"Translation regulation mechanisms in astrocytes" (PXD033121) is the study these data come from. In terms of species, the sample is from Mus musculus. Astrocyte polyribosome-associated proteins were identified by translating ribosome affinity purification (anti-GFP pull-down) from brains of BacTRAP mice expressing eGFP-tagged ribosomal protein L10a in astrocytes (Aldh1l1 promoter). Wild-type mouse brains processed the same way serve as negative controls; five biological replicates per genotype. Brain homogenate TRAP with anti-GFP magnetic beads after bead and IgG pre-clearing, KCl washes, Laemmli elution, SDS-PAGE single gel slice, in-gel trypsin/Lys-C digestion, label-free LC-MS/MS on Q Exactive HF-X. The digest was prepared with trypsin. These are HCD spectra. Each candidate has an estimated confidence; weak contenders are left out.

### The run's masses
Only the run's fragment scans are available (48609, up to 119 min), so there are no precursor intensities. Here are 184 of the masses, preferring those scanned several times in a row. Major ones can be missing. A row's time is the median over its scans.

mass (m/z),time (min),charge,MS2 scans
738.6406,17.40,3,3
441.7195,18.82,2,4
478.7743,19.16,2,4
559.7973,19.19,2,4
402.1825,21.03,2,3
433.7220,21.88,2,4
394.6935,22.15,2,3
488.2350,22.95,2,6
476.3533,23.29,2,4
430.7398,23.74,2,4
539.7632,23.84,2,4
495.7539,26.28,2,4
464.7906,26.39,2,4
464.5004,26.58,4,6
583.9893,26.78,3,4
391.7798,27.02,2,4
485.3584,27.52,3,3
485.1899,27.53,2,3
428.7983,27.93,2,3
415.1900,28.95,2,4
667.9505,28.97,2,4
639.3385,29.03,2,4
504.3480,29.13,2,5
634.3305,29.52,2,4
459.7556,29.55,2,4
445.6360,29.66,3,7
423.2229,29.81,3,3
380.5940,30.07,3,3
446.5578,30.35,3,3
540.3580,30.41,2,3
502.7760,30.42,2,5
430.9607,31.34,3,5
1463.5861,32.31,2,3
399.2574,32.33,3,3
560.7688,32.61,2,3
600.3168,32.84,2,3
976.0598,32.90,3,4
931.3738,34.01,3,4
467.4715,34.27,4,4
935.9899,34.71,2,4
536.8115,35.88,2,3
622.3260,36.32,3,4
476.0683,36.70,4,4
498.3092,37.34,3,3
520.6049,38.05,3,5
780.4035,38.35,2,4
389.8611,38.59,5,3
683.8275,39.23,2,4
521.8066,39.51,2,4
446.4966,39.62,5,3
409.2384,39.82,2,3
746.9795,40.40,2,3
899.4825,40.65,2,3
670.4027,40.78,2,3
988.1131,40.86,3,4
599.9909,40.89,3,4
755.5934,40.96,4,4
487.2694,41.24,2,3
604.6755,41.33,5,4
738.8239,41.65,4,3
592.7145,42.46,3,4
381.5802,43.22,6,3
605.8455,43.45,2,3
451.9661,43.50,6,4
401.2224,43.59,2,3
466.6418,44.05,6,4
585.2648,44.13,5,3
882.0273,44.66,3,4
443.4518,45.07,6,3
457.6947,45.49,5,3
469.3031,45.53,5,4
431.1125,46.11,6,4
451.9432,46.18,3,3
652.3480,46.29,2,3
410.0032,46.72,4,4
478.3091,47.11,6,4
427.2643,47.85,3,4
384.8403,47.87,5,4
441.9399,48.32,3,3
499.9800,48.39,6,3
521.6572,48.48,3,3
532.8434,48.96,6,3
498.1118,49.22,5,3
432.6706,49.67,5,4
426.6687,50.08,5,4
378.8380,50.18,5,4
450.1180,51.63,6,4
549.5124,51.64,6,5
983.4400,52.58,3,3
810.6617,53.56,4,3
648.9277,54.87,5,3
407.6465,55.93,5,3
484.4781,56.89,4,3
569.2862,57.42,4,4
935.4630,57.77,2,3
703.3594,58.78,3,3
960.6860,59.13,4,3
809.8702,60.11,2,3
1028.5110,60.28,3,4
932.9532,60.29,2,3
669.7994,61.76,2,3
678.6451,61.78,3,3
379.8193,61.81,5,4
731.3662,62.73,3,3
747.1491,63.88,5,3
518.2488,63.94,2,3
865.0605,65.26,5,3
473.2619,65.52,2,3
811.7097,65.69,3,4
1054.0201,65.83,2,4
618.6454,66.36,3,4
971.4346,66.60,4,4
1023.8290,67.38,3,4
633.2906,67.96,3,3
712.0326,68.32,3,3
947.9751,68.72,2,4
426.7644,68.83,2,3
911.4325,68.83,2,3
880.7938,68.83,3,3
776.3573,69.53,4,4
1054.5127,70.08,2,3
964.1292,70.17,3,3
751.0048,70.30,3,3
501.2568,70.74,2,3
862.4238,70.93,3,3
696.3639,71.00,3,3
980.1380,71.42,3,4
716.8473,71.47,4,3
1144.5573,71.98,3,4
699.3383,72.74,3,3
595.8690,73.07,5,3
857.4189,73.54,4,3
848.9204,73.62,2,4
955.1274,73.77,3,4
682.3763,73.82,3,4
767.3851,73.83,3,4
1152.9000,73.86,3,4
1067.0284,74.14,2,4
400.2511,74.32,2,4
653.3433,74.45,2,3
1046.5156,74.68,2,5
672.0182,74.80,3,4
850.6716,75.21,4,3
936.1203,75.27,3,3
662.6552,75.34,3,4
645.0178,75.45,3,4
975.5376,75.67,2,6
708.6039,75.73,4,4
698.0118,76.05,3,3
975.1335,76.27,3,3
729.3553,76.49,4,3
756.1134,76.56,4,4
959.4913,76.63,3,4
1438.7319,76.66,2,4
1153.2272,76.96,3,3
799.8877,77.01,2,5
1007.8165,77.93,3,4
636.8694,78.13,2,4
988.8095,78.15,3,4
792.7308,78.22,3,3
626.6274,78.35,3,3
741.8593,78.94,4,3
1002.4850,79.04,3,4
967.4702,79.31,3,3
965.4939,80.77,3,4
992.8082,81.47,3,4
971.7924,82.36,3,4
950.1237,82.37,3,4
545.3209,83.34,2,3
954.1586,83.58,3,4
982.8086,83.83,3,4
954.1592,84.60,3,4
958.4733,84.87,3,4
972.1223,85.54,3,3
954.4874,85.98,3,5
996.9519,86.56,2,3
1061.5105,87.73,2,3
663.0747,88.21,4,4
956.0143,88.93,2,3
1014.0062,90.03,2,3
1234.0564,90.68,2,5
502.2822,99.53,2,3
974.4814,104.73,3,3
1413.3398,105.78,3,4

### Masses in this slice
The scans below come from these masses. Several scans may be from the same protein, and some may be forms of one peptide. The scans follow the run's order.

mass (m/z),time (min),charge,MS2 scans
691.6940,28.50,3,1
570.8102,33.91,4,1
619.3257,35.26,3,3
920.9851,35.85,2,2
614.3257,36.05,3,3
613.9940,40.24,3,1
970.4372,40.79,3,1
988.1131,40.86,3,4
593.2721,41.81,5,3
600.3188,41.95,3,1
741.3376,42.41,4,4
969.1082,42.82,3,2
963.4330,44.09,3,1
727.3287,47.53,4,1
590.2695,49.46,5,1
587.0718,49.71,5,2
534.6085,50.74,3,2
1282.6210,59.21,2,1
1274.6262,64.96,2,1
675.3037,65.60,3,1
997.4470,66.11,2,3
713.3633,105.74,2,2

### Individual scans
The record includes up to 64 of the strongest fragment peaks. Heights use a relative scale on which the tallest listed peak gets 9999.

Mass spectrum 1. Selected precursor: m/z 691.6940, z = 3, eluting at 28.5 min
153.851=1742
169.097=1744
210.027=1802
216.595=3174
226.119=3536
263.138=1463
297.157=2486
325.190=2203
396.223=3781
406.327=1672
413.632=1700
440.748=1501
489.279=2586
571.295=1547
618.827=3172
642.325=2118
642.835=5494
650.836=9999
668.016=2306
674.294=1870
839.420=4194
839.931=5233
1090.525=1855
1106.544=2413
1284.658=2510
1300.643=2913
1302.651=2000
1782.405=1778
Possible peptides:
* APQVYTIPPPKEQM[Dioxidation]AKDK (prob. 0.35)
Matched peaks:
650.836  y11++
839.420  y14++
396.223  b4
1300.643  y11
297.157  b3
1106.544  y9
668.016  y17+++
642.325  b6-H2O
169.097  b2

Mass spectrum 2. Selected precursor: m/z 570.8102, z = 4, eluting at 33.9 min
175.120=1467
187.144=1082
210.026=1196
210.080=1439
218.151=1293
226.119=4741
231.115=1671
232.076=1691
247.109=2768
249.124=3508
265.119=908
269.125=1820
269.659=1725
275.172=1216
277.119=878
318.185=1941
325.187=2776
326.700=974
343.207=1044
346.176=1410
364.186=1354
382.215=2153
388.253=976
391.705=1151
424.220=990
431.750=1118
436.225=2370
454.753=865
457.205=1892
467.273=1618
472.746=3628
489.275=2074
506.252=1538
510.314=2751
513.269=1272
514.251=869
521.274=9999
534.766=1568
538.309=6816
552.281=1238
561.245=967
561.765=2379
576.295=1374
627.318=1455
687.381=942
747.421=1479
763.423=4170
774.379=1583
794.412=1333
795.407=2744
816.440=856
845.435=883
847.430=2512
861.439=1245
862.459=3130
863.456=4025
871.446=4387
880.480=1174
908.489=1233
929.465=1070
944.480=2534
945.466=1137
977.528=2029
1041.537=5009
Possible peptides:
* [Formyl]-GRPKAPQVYTIPPPKEQM[Oxidation]AK (prob. 0.25)
* GRPK[Formyl]APQVYTIPPPKEQM[Oxidation]AK (prob. 0.10)
The peaks do not settle the modification site.
Matched peaks under the best match:
521.274  y9++
538.309  b5
1041.537  y9
763.423  b7
863.456  y15-NH3++
472.746  y8++
325.187  internal PQV
510.314  a5
944.480  y8
847.430  y7
382.215  b7++
489.275  y9-CH4SO++
318.185  b6++
269.659  b5++
467.273  b4
346.176  internal VYT-H2O
364.186  internal VYT
218.151  y2
431.750  b8++
424.220  y7++

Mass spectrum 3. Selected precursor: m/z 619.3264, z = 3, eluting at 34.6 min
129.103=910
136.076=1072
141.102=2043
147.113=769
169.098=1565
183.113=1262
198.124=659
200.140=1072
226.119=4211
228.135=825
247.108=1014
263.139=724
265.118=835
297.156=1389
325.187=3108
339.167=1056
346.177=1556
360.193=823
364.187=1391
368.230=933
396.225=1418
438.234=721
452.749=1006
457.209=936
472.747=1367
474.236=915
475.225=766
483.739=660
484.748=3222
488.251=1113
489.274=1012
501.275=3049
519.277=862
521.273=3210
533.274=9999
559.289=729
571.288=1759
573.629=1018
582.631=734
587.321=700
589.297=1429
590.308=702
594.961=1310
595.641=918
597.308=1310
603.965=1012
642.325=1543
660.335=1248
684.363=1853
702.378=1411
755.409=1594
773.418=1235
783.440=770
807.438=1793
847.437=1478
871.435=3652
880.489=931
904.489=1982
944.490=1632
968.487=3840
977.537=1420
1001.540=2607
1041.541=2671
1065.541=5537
Possible peptides: no confident match

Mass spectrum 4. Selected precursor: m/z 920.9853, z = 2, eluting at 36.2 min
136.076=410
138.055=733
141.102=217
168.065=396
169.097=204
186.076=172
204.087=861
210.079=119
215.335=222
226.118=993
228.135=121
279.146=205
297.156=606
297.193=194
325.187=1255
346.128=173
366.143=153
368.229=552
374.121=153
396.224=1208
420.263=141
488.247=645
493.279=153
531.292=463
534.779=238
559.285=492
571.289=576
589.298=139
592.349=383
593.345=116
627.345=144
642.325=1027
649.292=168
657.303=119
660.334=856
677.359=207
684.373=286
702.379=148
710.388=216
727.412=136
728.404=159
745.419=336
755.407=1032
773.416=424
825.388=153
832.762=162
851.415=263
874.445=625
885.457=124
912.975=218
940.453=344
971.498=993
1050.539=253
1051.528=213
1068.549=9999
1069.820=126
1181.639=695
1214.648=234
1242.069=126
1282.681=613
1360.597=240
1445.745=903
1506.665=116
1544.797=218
Possible peptides:
* APQVYTIPPPK[Carbamyl]EQMAK (prob. 0.60)
* APQVYTIPPPKEQMAK[Carbamyl] (prob. 0.15)
The peaks do not settle the modification site.
Matched peaks under the best match:
1068.549  y9
325.187  internal PQV
396.224  b4
755.407  b7-H2O
642.325  b6-H2O
226.118  internal PQ
971.498  y8
1445.745  y12
660.334  b6
1181.639  y10
488.247  internal PQVY
874.445  y7
1282.681  y11
297.156  b3
368.229  a4
559.285  b5
531.292  a5
773.416  b7
136.076  imm(Y)
745.419  a7
1050.539  y9-H2O
534.779  y9++
141.102  a2
1051.528  y9-NH3
279.146  b3-H2O
169.097  b2
702.379  internal PQVYTI
589.298  internal PQVYT
228.135  internal QV
657.303  internal PK[Carbamyl]EQM

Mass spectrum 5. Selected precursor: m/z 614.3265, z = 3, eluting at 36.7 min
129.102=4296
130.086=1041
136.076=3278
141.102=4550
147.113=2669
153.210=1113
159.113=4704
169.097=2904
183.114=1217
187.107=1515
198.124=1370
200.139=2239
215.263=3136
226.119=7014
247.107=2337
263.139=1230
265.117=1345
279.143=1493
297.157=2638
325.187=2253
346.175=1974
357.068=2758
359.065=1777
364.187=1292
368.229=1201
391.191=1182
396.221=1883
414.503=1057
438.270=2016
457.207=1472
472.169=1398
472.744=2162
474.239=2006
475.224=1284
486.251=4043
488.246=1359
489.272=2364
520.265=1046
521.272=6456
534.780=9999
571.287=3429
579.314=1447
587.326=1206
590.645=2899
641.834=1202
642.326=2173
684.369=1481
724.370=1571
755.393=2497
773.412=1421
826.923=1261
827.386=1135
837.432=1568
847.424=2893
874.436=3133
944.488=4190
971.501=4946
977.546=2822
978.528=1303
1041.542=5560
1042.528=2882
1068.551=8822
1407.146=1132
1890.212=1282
Possible peptides:
* APQVYTIPPPK[Carbamyl]EQMAK (prob. 0.80)
Matched peaks:
534.780  y9++
1068.551  y9
971.501  y8
141.102  a2
129.102  y1-H2O
486.251  y8++
136.076  imm(Y)
874.436  y7
169.097  b2
590.645  y15+++
147.113  y1
297.157  b3
325.187  internal PQV
200.139  y2-H2O
642.326  b6-H2O
346.175  internal VYT-H2O
396.221  b4
279.143  b3-H2O
773.412  b7
488.246  internal PQVY
364.187  internal VYT
641.834  y11++
368.229  a4
130.086  y1-NH3

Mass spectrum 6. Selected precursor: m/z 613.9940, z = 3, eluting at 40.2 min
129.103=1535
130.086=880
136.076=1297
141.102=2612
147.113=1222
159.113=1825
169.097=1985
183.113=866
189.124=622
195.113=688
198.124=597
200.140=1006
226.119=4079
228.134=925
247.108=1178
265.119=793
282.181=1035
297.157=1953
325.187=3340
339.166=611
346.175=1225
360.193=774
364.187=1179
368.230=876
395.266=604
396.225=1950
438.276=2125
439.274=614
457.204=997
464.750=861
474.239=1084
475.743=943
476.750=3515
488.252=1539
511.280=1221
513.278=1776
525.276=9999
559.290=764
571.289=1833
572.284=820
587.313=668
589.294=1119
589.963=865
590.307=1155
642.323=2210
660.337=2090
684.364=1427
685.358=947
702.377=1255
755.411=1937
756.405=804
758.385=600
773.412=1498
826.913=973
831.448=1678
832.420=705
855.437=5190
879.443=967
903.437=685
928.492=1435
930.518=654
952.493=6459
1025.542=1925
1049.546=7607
Possible peptides: none found

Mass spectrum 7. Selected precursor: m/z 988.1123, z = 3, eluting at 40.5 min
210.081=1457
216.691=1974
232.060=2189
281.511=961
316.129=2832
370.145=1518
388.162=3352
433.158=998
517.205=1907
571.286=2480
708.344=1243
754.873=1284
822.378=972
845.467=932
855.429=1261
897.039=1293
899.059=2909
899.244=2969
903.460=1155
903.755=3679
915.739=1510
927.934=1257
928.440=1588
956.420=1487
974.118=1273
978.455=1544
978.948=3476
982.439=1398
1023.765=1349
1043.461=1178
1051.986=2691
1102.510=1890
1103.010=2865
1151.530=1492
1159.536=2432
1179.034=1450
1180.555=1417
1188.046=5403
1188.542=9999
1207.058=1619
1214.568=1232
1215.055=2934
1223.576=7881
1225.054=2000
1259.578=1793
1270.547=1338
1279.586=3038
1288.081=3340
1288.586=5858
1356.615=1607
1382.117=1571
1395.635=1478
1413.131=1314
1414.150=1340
Possible peptides:
* SNWEAGNTFTC[Carbamidomethyl]SVLHEGLHNHHTE[Carbamidomethyl]K (prob. 0.40)
* SNWEAGNTFTC[Carbamidomethyl]SVLHEGLHNHH[Carbamidomethyl]TEK (prob. 0.30)
The peaks do not settle the modification site.
Matched peaks under the best match:
1188.542  y20++ iso1
1223.576  y21++
1288.586  y22++ iso1
1188.046  y20++
388.162  b3
1288.081  y22++
1279.586  y22-NH3++
1215.055  y21-NH3++
1103.010  y18++ iso1
316.129  internal WE
1051.986  y17++
571.286  y4
1159.536  y19++
517.205  b4
1102.510  y18++
928.440  y15++ iso1
978.455  y16++
370.145  b3-H2O
1395.635  y11
1179.034  y20-H2O++
982.439  p-NH3+++
754.873  y12++
927.934  y15++
708.344  y5
1214.568  y21-H2O++
1043.461  y17-NH3++
822.378  y6

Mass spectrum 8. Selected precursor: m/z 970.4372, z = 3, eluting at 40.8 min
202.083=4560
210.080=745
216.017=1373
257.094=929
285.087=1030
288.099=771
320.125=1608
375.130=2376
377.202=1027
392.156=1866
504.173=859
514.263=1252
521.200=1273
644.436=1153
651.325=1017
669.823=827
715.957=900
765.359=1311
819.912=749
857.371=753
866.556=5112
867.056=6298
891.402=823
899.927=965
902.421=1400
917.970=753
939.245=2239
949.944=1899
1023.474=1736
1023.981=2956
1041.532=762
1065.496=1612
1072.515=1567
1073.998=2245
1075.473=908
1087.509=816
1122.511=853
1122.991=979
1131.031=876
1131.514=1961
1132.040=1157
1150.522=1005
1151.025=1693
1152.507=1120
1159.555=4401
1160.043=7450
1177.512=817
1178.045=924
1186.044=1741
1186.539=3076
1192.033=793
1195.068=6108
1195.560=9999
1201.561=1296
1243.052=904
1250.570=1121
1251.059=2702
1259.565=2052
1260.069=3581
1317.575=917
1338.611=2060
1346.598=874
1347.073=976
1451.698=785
Possible peptides:
* SNW[Trp->Kynurenin]EAGNTFTC[Carbamidomethyl]SVLHEGLHNHHTEK (prob. 0.90)
Matched peaks:
1195.560  y21++ iso1
1195.068  y21++
202.083  b2
1159.555  y20++
1260.069  y22++ iso1
1186.539  y21-NH3++
1023.981  y17++ iso1
1251.059  y22-NH3++
375.130  b3-NH3
1073.998  y18++
1338.611  y11
1259.565  y22++
949.944  y16++
392.156  b3
1186.044  y21-H2O++
1023.474  y17++
1151.025  y20-NH3++
1065.496  y18-NH3++
320.125  internal W[Trp->Kynurenin]E
1072.515  y9
902.421  y7
765.359  y6
1201.561  y10
521.200  b4
514.263  y4
1250.570  y22-H2O++
377.202  y3
651.325  y5
1150.522  y20-H2O++
1317.575  b23++
1131.031  y19++
504.173  b4-NH3
1122.511  y19-NH3++
669.823  y11++
1451.698  y12

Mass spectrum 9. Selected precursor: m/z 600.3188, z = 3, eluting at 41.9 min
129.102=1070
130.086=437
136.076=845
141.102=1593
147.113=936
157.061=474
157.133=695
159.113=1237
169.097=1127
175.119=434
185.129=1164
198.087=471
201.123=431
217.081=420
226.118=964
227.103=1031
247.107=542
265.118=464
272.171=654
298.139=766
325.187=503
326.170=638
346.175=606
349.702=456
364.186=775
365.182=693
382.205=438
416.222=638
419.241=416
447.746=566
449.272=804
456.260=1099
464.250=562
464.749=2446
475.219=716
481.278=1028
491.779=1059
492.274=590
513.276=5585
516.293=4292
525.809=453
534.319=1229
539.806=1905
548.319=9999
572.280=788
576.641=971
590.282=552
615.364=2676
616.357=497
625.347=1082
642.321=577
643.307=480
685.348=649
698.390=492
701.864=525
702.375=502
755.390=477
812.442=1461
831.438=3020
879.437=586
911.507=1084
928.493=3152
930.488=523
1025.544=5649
Possible peptides:
* APQ[Deamidated]VYTIPPPKEQMAK (prob. 0.90)
Matched peaks:
1025.544  y9
513.276  y9++
928.493  y8
831.438  y7
464.749  y8++
141.102  a2
169.097  b2
129.102  y1-H2O
576.641  y15+++
147.113  y1
136.076  imm(Y)
364.186  internal VYT
298.139  b3
326.170  internal PQ[Deamidated]V
416.222  y7++
346.175  internal VYT-H2O
590.282  internal PQ[Deamidated]VYT
643.307  b6-H2O
130.086  y1-NH3
201.123  y2-NH3

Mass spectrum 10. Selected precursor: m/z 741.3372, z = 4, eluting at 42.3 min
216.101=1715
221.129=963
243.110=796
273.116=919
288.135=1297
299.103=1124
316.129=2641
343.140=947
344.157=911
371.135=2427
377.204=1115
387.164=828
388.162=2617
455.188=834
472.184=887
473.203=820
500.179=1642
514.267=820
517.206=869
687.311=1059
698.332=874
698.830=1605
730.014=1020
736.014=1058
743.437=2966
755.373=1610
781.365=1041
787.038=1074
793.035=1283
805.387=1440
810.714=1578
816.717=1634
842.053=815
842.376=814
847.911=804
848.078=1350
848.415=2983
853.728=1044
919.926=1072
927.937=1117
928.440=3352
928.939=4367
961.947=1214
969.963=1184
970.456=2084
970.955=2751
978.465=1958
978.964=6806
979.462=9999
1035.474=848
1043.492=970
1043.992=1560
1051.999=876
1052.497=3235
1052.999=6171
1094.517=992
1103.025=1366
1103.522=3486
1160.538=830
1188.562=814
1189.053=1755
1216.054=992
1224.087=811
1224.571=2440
Possible peptides:
* SNWEAGNTFTC[Carbamidomethyl]SVLHE[Carbamidomethyl]GLHNHHTEK (prob. 0.10)
* SNWEAGNTFTC[Carbamidomethyl]SVLHEGLHNH[Carbamidomethyl]HTEK (prob. 0.10)
* SNWEAGNTFTC[Carbamidomethyl]SVLHEGLH[Carbamidomethyl]NHHTEK (prob. 0.10)
* SNWEAGNTFTC[Carbamidomethyl]SVLH[Carbamidomethyl]EGLHNHHTEK (prob. 0.05)
The peaks do not settle the modification site.
Matched peaks under the best match:
388.162  b3
371.135  b3-NH3
978.465  y16++
500.179  b4-NH3
1043.992  y17-NH3++ iso1
927.937  y15++
377.204  y3
1043.492  y17-NH3++
1051.999  y17++
698.332  y11++
517.206  b4
514.267  y4

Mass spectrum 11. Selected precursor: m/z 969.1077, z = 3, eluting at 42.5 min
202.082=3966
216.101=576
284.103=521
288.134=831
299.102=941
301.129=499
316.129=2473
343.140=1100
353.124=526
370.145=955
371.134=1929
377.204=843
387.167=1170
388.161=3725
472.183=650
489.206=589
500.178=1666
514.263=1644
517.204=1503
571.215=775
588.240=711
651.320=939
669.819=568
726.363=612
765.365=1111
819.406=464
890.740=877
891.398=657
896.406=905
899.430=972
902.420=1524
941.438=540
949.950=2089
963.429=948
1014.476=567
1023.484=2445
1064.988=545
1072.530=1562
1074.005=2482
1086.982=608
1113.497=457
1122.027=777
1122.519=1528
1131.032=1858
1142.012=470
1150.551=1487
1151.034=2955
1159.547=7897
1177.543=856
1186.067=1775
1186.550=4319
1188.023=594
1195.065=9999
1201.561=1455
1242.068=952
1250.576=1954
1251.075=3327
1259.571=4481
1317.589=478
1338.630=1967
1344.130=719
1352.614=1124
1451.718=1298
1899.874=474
Relative to scan 8, the neutral mass is about 3.99 Da lighter. Recurring here: that scan's y12, y16++, y17++, y18++, y19++, y20++, y21++ and y22++. Shifted by that mass: scan 8's b3 to 388.161, b4 to 517.204.
Possible peptides:
* SNWEAGNTFTC[Carbamidomethyl]SVLHEGLHNHHTEK (prob. 0.99)
Matched peaks:
1195.065  y21++
1159.547  y20++
1259.571  y22++
1186.550  y21-NH3++
202.082  b2
388.161  b3
1251.075  y22-NH3++
1151.034  y20-NH3++
1074.005  y18++
316.129  internal WE
1023.484  y17++
949.950  y16++
1338.630  y11
1250.576  y22-H2O++
371.134  b3-NH3
1131.032  y19++
1186.067  y21-H2O++
500.178  b4-NH3
514.263  y4
1072.530  y9
1122.519  y19-NH3++
902.420  y7
517.204  b4
1150.551  y20-H2O++
1201.561  y10
1451.718  y12
387.167  internal WEA
1352.614  y23++
765.365  y6
899.430  y15++
370.145  b3-H2O
963.429  p-NH3+++
651.320  y5
377.204  y3
288.134  internal WE-CO
1122.027  y19-H2O++
571.215  b5-NH3
588.240  b5
726.363  y12++
1188.023  b21-NH3++
489.206  a4
669.819  y11++
1014.476  y17-H2O++
1064.988  y18-H2O++
941.438  y16-NH3++
301.129  internal NW
819.406  y14++

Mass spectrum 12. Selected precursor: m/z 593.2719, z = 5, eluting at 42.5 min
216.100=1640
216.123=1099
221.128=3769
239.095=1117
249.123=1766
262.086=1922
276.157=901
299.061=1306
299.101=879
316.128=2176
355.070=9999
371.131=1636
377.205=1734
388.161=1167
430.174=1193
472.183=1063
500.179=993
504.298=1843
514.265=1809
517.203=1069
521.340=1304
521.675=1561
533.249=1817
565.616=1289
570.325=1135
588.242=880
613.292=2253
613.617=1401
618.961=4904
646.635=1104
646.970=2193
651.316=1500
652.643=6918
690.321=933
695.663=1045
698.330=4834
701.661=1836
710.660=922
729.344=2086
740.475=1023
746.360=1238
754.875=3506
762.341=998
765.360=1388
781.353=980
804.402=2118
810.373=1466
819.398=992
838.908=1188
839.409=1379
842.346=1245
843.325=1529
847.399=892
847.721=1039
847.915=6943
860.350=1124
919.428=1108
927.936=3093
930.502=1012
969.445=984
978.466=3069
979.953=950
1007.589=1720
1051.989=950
Possible peptides:
* SNWEAGNTFTC[Carbamidomethyl]SVLHE[Carbamidomethyl]GLHNHHTEK (prob. 0.30)
* SNWEAGNTFTC[Carbamidomethyl]SVLHEGLH[Carbamidomethyl]NHHTEK (prob. 0.25)
* SNWEAGNTFTC[Carbamidomethyl]SVLH[Carbamidomethyl]EGLHNHHTEK (prob. 0.20)
The peaks do not settle the modification site.
Matched peaks under the best match:
847.915  y14++
652.643  y16+++
618.961  y15+++
698.330  y11++
754.875  y12++
927.936  y15++
978.466  y16++
316.128  internal WE
804.402  y13++
262.086  internal TC[Carbamidomethyl]
701.661  y17+++
514.265  y4
249.123  y4-NH3++
377.205  y3
371.131  b3-NH3
843.325  b8-NH3
651.316  y5
765.360  y6
839.409  y14-NH3++
565.616  y14+++
842.346  b8-H2O
746.360  y12-NH3++
430.174  internal NWE
838.908  y14-H2O++
388.161  b3
860.350  b8
919.428  y15-NH3++
517.203  b4
500.179  b4-NH3
969.445  y16-H2O++
1051.989  y17++
276.157  y2
588.242  b5

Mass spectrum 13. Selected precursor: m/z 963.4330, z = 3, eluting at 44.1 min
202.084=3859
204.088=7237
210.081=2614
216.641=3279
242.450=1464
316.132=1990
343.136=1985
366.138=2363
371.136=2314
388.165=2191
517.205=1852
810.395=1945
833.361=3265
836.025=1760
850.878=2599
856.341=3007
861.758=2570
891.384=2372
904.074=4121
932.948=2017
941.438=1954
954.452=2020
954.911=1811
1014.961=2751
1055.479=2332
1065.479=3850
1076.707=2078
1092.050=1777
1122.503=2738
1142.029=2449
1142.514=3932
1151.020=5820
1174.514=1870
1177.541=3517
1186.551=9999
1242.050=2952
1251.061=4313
Possible peptides: not identified

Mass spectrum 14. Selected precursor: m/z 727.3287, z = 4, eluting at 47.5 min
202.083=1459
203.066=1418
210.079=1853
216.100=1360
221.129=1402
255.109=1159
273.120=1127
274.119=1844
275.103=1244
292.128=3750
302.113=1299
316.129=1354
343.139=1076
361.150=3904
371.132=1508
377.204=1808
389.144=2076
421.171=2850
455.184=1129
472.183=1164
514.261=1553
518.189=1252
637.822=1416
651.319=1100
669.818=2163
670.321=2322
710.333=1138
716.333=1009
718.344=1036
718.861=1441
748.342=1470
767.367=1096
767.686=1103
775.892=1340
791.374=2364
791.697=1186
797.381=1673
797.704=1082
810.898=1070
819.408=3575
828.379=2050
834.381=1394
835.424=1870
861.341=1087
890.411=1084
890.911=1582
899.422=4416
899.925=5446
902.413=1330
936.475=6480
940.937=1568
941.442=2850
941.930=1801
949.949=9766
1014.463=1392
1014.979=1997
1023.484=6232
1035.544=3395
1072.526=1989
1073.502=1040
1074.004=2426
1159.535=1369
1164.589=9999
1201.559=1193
Relative to scan 11, this peptide measures about 0.98 Da heavier. Shared peaks include that scan's y10, y11++, y14++, y15++, y16++, y17++, y18++ and y20++. Moved by the same mass: scan 11's b2 to 203.066, b3 to 389.144, b4 to 518.189.
Possible peptides:
* SN[Deamidated]WEAGNTFTC[Carbamidomethyl]SVLHEGLHNHHTEK (prob. 0.95)
Matched peaks:
949.949  y16++
1023.484  y17++
899.925  y15++ iso1
899.422  y15++
361.150  a3
819.408  y14++
941.442  y16-NH3++
1074.004  y18++
670.321  y11++ iso1
669.818  y11++
389.144  b3
1014.979  y17-NH3++
1072.526  y9
274.119  internal N[Deamidated]W-CO
377.204  y3
890.911  y15-NH3++
940.937  y16-H2O++
514.261  y4
371.132  b3-H2O
748.342  y6-NH3
203.066  b2
1014.463  y17-H2O++
1159.535  y20++
316.129  internal WE
775.892  y13++
902.413  y7
302.113  internal N[Deamidated]W
518.189  b4
1201.559  y10
255.109  internal GNT-H2O
273.120  internal GNT
651.319  y5
861.341  b8
890.411  y15-H2O++
810.898  y14-NH3++
716.333  y18+++

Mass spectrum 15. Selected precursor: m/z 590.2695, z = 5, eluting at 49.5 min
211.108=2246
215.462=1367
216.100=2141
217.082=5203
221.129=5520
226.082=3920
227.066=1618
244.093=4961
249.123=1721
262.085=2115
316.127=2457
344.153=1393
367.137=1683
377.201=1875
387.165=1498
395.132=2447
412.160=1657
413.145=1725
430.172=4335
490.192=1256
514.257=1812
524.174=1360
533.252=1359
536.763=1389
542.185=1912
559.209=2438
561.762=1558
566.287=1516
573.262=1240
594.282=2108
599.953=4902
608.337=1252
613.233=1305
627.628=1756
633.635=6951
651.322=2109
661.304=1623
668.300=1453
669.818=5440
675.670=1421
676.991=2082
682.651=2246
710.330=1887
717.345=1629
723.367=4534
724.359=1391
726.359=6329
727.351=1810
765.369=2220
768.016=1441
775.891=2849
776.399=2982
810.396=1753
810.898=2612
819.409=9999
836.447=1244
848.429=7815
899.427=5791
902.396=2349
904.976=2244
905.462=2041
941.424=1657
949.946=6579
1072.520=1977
Against scan 11, this peptide measures about 42.01 Da heavier. Recurring here: that scan's y5, y6, y9, y11++, y12++, y14++, y15++ and y16++. Moved by the same mass: that scan's b2 to 244.093, b3 to 430.172, b4 to 559.209.
Possible peptides:
* [Acetyl]-SNWEAGNTFTC[Carbamidomethyl]SVLHEGLHNHHTEK (prob. 0.85)
Matched peaks:
819.409  y14++
633.635  y16+++
949.946  y16++
726.359  y12++
899.427  y15++
669.818  y11++
244.093  b2
599.953  y15+++
430.172  b3
226.082  b2-H2O
776.399  y13++ iso1
775.891  y13++
810.898  y14-NH3++
316.127  internal WE
559.209  b4
682.651  y17+++
765.369  y6
216.100  a2
262.085  internal TC[Carbamidomethyl]
651.322  y5
1072.520  y9
542.185  b4-NH3
377.201  y3
514.257  y4
810.396  y14-H2O++
413.145  b3-NH3
249.123  y4-NH3++
412.160  b3-H2O
941.424  y16-NH3++
717.345  y12-H2O++
661.304  y11-NH3++
227.066  b2-NH3
387.165  internal WEA
344.153  internal AGNT
536.763  y9++
613.233  b5-NH3

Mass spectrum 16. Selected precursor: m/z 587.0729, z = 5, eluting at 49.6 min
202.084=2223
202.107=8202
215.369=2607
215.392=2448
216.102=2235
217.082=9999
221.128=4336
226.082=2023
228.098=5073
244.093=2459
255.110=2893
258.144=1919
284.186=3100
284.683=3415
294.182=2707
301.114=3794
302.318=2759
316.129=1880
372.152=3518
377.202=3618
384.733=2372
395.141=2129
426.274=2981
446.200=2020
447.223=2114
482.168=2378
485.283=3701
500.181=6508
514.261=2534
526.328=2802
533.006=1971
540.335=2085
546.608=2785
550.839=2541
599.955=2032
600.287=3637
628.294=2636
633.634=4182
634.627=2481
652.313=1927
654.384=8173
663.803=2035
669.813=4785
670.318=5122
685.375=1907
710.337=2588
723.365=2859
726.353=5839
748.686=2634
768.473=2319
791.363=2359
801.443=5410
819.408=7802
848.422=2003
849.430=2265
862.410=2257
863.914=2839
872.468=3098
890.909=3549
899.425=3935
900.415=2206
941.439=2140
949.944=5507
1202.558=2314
Possible peptides: no reliable match

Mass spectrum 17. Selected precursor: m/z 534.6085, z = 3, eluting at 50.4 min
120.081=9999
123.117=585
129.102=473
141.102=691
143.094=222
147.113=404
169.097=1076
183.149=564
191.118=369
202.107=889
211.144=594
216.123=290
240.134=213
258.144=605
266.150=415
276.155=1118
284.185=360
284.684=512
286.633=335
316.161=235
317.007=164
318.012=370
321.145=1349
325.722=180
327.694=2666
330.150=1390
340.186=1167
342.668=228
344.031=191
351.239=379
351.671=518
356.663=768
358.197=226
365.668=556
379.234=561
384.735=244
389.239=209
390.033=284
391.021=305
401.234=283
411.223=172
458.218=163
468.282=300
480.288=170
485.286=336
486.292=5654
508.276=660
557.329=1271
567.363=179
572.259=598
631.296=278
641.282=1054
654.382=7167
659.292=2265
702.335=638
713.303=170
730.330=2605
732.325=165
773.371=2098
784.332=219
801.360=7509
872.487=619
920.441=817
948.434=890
Possible peptides:
* [Acetyl]-C[Carbamidomethyl]RVNSAAFPAPIEK (prob. 0.80)
Matched peaks:
120.081  imm(F)
801.360  b7
654.382  y6
486.292  y4
327.694  y6++
730.330  b6
659.292  b5
773.371  a7
330.150  b5++
321.145  b5-H2O++
557.329  y5
340.186  internal PIE
276.155  y2
169.097  internal PA
641.282  b5-H2O
948.434  b8
920.441  a8
356.663  b6-H2O++
141.102  internal PA-CO
508.276  internal PAPIE
702.335  a6
872.487  y8
258.144  y2-H2O
572.259  b4
211.144  internal PI
183.149  internal PI-CO
379.234  internal PAPI
365.668  b6++
129.102  y1-H2O
266.150  internal PAP
147.113  y1
286.633  b4++
468.282  y4-H2O
631.296  a5
389.239  y3
411.223  internal APIE
713.303  b6-NH3
458.218  b3

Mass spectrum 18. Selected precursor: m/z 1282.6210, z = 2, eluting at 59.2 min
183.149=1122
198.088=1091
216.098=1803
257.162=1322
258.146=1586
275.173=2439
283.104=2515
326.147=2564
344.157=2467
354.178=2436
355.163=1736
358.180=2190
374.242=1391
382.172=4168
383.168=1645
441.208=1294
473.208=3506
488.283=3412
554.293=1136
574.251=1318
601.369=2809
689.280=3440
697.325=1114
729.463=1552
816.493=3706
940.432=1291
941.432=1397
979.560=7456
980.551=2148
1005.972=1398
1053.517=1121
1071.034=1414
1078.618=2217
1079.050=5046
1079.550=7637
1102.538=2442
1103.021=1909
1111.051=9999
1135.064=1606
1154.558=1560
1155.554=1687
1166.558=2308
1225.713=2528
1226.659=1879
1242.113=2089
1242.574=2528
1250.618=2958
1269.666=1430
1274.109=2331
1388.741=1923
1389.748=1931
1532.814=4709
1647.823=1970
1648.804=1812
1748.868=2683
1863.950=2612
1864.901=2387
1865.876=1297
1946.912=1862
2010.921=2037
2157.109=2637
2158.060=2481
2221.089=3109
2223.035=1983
Possible peptides:
* NTQPIM[Oxidation]DTDGSYFVYSKLNVQK (prob. 0.99)
Matched peaks:
1111.051  y19++
1079.550  y19-CH4SO++ iso1
979.560  y8
1079.050  y19-CH4SO++
1532.814  y13
816.493  y7
473.208  internal PIM[Oxidation]D
689.280  internal PIM[Oxidation]DTD
488.283  y4
2221.089  y19
1250.618  p-CH4SO++
601.369  y5
1748.868  y15
326.147  b3-H2O
1225.713  y10
344.157  b3
1102.538  y19-NH3++
275.173  y2
1274.109  p-NH3++
1166.558  y20-NH3++
1078.618  y9
358.180  internal PIM[Oxidation]
2010.921  y17
1647.823  y14
1389.748  y11 iso1
1388.741  y11
216.098  b2
258.146  y2-NH3
729.463  y6
1005.972  y17++
374.242  y3
257.162  y2-H2O
574.251  internal PIM[Oxidation]DT
441.208  b4
554.293  b5
1053.517  y18-H2O++
198.088  b2-H2O

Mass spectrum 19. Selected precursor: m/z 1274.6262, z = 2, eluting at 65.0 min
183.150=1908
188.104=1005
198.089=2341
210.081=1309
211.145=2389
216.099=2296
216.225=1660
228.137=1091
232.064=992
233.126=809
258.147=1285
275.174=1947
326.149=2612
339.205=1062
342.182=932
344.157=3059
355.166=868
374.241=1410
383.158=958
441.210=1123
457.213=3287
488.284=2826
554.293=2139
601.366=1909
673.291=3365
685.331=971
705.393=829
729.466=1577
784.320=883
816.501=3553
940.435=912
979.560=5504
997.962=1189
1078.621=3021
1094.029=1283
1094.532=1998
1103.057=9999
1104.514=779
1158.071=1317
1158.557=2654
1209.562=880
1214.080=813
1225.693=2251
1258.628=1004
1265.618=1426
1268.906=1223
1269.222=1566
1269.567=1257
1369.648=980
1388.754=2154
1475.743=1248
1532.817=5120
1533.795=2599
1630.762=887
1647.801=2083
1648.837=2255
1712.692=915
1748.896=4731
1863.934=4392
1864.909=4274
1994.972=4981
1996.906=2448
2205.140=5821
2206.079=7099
Compared with scan 18, the neutral mass is about 15.99 Da lighter. Recurring here: that scan's y6, y7, y8, y9, y10, y11, y13 and y15. Moved by the same mass, divided by the ion's charge: that scan's y17 to 1994.972, y19++ to 1103.057.
Possible peptides:
* NTQPIMDTDGSYFVYSKLNVQK (prob. 0.99)
Matched peaks:
1103.057  y19++
979.560  y8
1532.817  y13
1994.972  y17
1748.896  y15
1863.934  y16
816.501  y7
673.291  internal PIMDTD
457.213  internal PIMD
344.157  b3
1078.621  y9
488.284  y4
1158.557  y20-NH3++
326.149  b3-H2O
211.145  internal PI
198.089  b2-H2O
216.099  b2
1225.693  y10
1388.754  y11
554.293  b5
1094.532  y19-NH3++
275.174  y2
601.366  y5
183.150  internal PI-CO
729.466  y6
1265.618  p-H2O++
374.241  y3
1158.071  y20-H2O++
258.147  y2-NH3
1094.029  y19-H2O++
441.210  b4
228.137  internal LN
339.205  internal QPI
188.104  a2
685.331  b6

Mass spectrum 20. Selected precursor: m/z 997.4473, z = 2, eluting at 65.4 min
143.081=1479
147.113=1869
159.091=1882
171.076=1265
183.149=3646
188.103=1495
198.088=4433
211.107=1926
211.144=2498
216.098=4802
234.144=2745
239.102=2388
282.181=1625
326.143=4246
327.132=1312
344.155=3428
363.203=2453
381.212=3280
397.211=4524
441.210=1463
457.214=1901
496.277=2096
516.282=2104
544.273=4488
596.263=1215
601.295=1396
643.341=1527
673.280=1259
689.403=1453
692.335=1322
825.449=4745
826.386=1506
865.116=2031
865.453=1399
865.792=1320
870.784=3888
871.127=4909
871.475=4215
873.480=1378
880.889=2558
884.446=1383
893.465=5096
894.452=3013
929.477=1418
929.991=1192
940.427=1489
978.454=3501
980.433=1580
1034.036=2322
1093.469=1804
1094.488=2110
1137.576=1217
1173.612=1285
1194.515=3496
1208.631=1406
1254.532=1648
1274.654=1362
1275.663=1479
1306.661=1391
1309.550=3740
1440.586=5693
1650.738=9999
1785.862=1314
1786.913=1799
Relative to scan 19, the neutral mass is about 554.36 Da lighter. The peaks in common include scan 19's b2, b3 and b4. Shifted by that mass: scan 19's y13 to 978.454 (y8 here), y15 to 1194.515 (y10 here), y16 to 1309.550 (y11 here), y17 to 1440.586 (y12 here).
Possible peptides:
* NTQPIMDTDGS[Formyl]YFVYSK (prob. 0.85)
Matched peaks:
1650.738  y14
1440.586  y12
216.098  b2
397.211  y3
198.088  b2-H2O
326.143  b3-H2O
1309.550  y11
183.149  internal PI-CO
978.454  y8
1194.515  y10
344.155  b3
234.144  y2
880.889  y15-H2O++
211.144  internal PI
496.277  y4
457.214  internal PIMD
147.113  y1
1093.469  y9
643.341  y5
188.103  a2
940.427  y16++
441.210  b4
327.132  b3-NH3
673.280  internal PIMDTD

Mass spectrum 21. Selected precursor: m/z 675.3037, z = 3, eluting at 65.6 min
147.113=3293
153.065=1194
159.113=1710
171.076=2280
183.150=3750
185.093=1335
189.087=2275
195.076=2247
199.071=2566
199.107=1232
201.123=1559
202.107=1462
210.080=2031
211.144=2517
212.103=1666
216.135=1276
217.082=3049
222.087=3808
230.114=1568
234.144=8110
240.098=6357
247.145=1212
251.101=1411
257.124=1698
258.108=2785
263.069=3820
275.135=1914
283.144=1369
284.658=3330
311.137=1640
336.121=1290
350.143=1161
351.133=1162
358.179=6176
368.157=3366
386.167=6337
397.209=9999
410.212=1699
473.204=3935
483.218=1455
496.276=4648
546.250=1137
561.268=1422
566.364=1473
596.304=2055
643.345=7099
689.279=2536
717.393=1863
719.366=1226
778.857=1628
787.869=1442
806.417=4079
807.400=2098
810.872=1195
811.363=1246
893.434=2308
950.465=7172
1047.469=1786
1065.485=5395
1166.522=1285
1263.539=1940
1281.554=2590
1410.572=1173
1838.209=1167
Compared with scan 20, this peptide measures about 30.01 Da heavier. The peaks in common include scan 20's y1, y2, y3, y4 and y5.
Possible peptides:
* [Acetyl]-NTQPIM[Oxidation]DTDGSYFVYSK (prob. 0.90)
Matched peaks:
397.209  y3
234.144  y2
950.465  y8
643.345  y5
240.098  b2-H2O
386.167  b3
358.179  internal PIM[Oxidation]
1065.485  y9
496.276  y4
806.417  y6
473.204  internal PIM[Oxidation]D
263.069  internal M[Oxidation]D
183.150  internal PI-CO
368.157  b3-H2O
147.113  y1
217.082  internal DT
258.108  b2
1281.554  y11
199.071  internal DT-H2O
689.279  internal PIM[Oxidation]DTD
211.144  internal PI
893.434  y7
189.087  internal DT-CO
596.304  b5
1263.539  y11-H2O
1047.469  y9-H2O
311.137  internal YF
230.114  a2
483.218  b4
251.101  internal SY
283.144  internal YF-CO
1166.522  y10
216.135  y2-H2O
811.363  y14-NH3++
199.107  y3++
247.145  internal FV
810.872  y14-H2O++
1410.572  y12-H2O

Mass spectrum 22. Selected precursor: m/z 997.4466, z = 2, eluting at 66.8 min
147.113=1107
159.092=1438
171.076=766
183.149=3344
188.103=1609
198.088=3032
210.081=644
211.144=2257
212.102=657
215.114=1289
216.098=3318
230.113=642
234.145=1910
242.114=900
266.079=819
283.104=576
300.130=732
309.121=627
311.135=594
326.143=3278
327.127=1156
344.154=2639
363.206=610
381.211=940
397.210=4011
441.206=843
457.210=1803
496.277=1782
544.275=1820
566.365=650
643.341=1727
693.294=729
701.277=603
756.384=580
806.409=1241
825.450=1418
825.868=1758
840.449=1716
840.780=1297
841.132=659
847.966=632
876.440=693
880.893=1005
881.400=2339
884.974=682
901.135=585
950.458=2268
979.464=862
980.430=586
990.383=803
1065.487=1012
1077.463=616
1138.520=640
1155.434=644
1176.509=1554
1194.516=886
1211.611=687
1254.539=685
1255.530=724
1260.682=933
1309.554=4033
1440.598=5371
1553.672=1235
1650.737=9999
Same precursor as scan 20. A modification may sit on another residue here, which would move the fragments between the two sites. Recurring here: scan 20's y2, y3, y4, y5, y10, y11, y12 and y14.
Possible peptides:
* NTQPIMDT[Formyl]DGSYFVYSK (prob. 0.90)
Matched peaks:
1650.737  y14
1440.598  y12
1309.554  y11
397.210  y3
183.149  internal PI-CO
216.098  b2
326.143  b3-H2O
198.088  b2-H2O
344.154  b3
881.400  y15-NH3++
950.458  y8
211.144  internal PI
234.145  y2
457.210  internal PIMD
496.277  y4
825.868  y14++
643.341  y5
188.103  a2
1176.509  y10-H2O
806.409  y6
1553.672  y13
327.127  b3-NH3
147.113  y1
1065.487  y9
880.893  y15-H2O++
1194.516  y10
441.206  b4
212.102  internal TQ-H2O
230.113  internal TQ
701.277  internal PIMDT[Formyl]D

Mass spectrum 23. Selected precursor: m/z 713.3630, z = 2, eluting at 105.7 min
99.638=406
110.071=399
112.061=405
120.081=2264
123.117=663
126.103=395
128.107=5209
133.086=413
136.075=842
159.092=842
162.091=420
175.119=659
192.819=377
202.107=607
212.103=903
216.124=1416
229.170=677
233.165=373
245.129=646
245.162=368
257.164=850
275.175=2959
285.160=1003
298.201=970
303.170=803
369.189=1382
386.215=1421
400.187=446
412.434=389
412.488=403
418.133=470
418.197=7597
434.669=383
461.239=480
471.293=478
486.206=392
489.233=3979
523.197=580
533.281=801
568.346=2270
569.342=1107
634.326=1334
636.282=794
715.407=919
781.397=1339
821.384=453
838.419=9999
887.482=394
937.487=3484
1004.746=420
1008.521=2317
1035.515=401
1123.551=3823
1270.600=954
Possible peptides:
* [Acetyl]-IFDAVGFTFPNR (prob. 0.85)
Matched peaks:
838.419  y7
418.197  b3
128.107  a1
489.233  b4
1123.551  y10
937.487  y8
275.175  a2
1008.521  y9
120.081  imm(F)
386.215  y3
369.189  y3-NH3
781.397  y6
634.326  y5
285.160  b2-H2O
212.103  internal PN
303.170  b2
533.281  y4
175.119  y1
245.129  internal FP
461.239  a4
821.384  y7-NH3
400.187  b3-H2O

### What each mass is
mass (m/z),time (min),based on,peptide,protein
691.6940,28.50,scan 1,APQVYTIPPPKEQM[Dioxidation]AKDK (only a guess),"Ighg1, if the peptide is right"
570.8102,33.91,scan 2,[Formyl]-GRPKAPQVYTIPPPKEQM[Oxidation]AK (only a guess),"Ighg1, if the peptide is right"
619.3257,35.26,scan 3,unknown,-
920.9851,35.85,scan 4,APQVYTIPPPK[Carbamyl]EQMAK (uncertain),"Ighg1, if the peptide is right"
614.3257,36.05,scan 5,APQVYTIPPPK[Carbamyl]EQMAK (uncertain),"Ighg1, if the peptide is right"
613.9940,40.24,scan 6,unknown,-
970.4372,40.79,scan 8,SNW[Trp->Kynurenin]EAGNTFTC[Carbamidomethyl]SVLHEGLHNHHTEK,Ighg1
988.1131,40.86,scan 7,SNWEAGNTFTC[Carbamidomethyl]SVLHEGLHNHHTE[Carbamidomethyl]K (only a guess),"Ighg1, if the peptide is right"
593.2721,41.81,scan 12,SNWEAGNTFTC[Carbamidomethyl]SVLHE[Carbamidomethyl]GLHNHHTEK (only a guess),"Ighg1, if the peptide is right"
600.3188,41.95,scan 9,APQ[Deamidated]VYTIPPPKEQMAK,Ighg1
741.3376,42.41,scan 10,SNWEAGNTFTC[Carbamidomethyl]SVLHE[Carbamidomethyl]GLHNHHTEK (only a guess),"Ighg1, if the peptide is right"
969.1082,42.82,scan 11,SNWEAGNTFTC[Carbamidomethyl]SVLHEGLHNHHTEK,Ighg1
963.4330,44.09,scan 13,unknown,-
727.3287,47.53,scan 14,SN[Deamidated]WEAGNTFTC[Carbamidomethyl]SVLHEGLHNHHTEK,Ighg1
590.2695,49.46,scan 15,[Acetyl]-SNWEAGNTFTC[Carbamidomethyl]SVLHEGLHNHHTEK,Ighg1
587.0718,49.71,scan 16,unknown,-
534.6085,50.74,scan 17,[Acetyl]-C[Carbamidomethyl]RVNSAAFPAPIEK (uncertain),"Ighg1, if the peptide is right"
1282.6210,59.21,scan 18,NTQPIM[Oxidation]DTDGSYFVYSKLNVQK,Ighg1 (or a close relative)
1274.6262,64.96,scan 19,NTQPIMDTDGSYFVYSKLNVQK,Ighg1 (or a close relative)
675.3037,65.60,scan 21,[Acetyl]-NTQPIM[Oxidation]DTDGSYFVYSK,Ighg1 (or a close relative)
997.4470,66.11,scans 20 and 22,NTQPIMDT[Formyl]DGSYFVYSK,Ighg1 (or a close relative)
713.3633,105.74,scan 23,[Acetyl]-IFDAVGFTFPNR,Ncdn

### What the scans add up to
- Scans 8, 9, 11, 14, 15, 18, 19, 20, 21 and 22: 4 peptides of Ig gamma-1 chain C region secreted form (Ighg1, P01868). These scans cover residues 222-237 and 270-316 of its 324 residues. 2 of the peptides could also come from a close relative. Scans 1, 2, 4, 5, 7, 10, 12 and 17 may belong here too.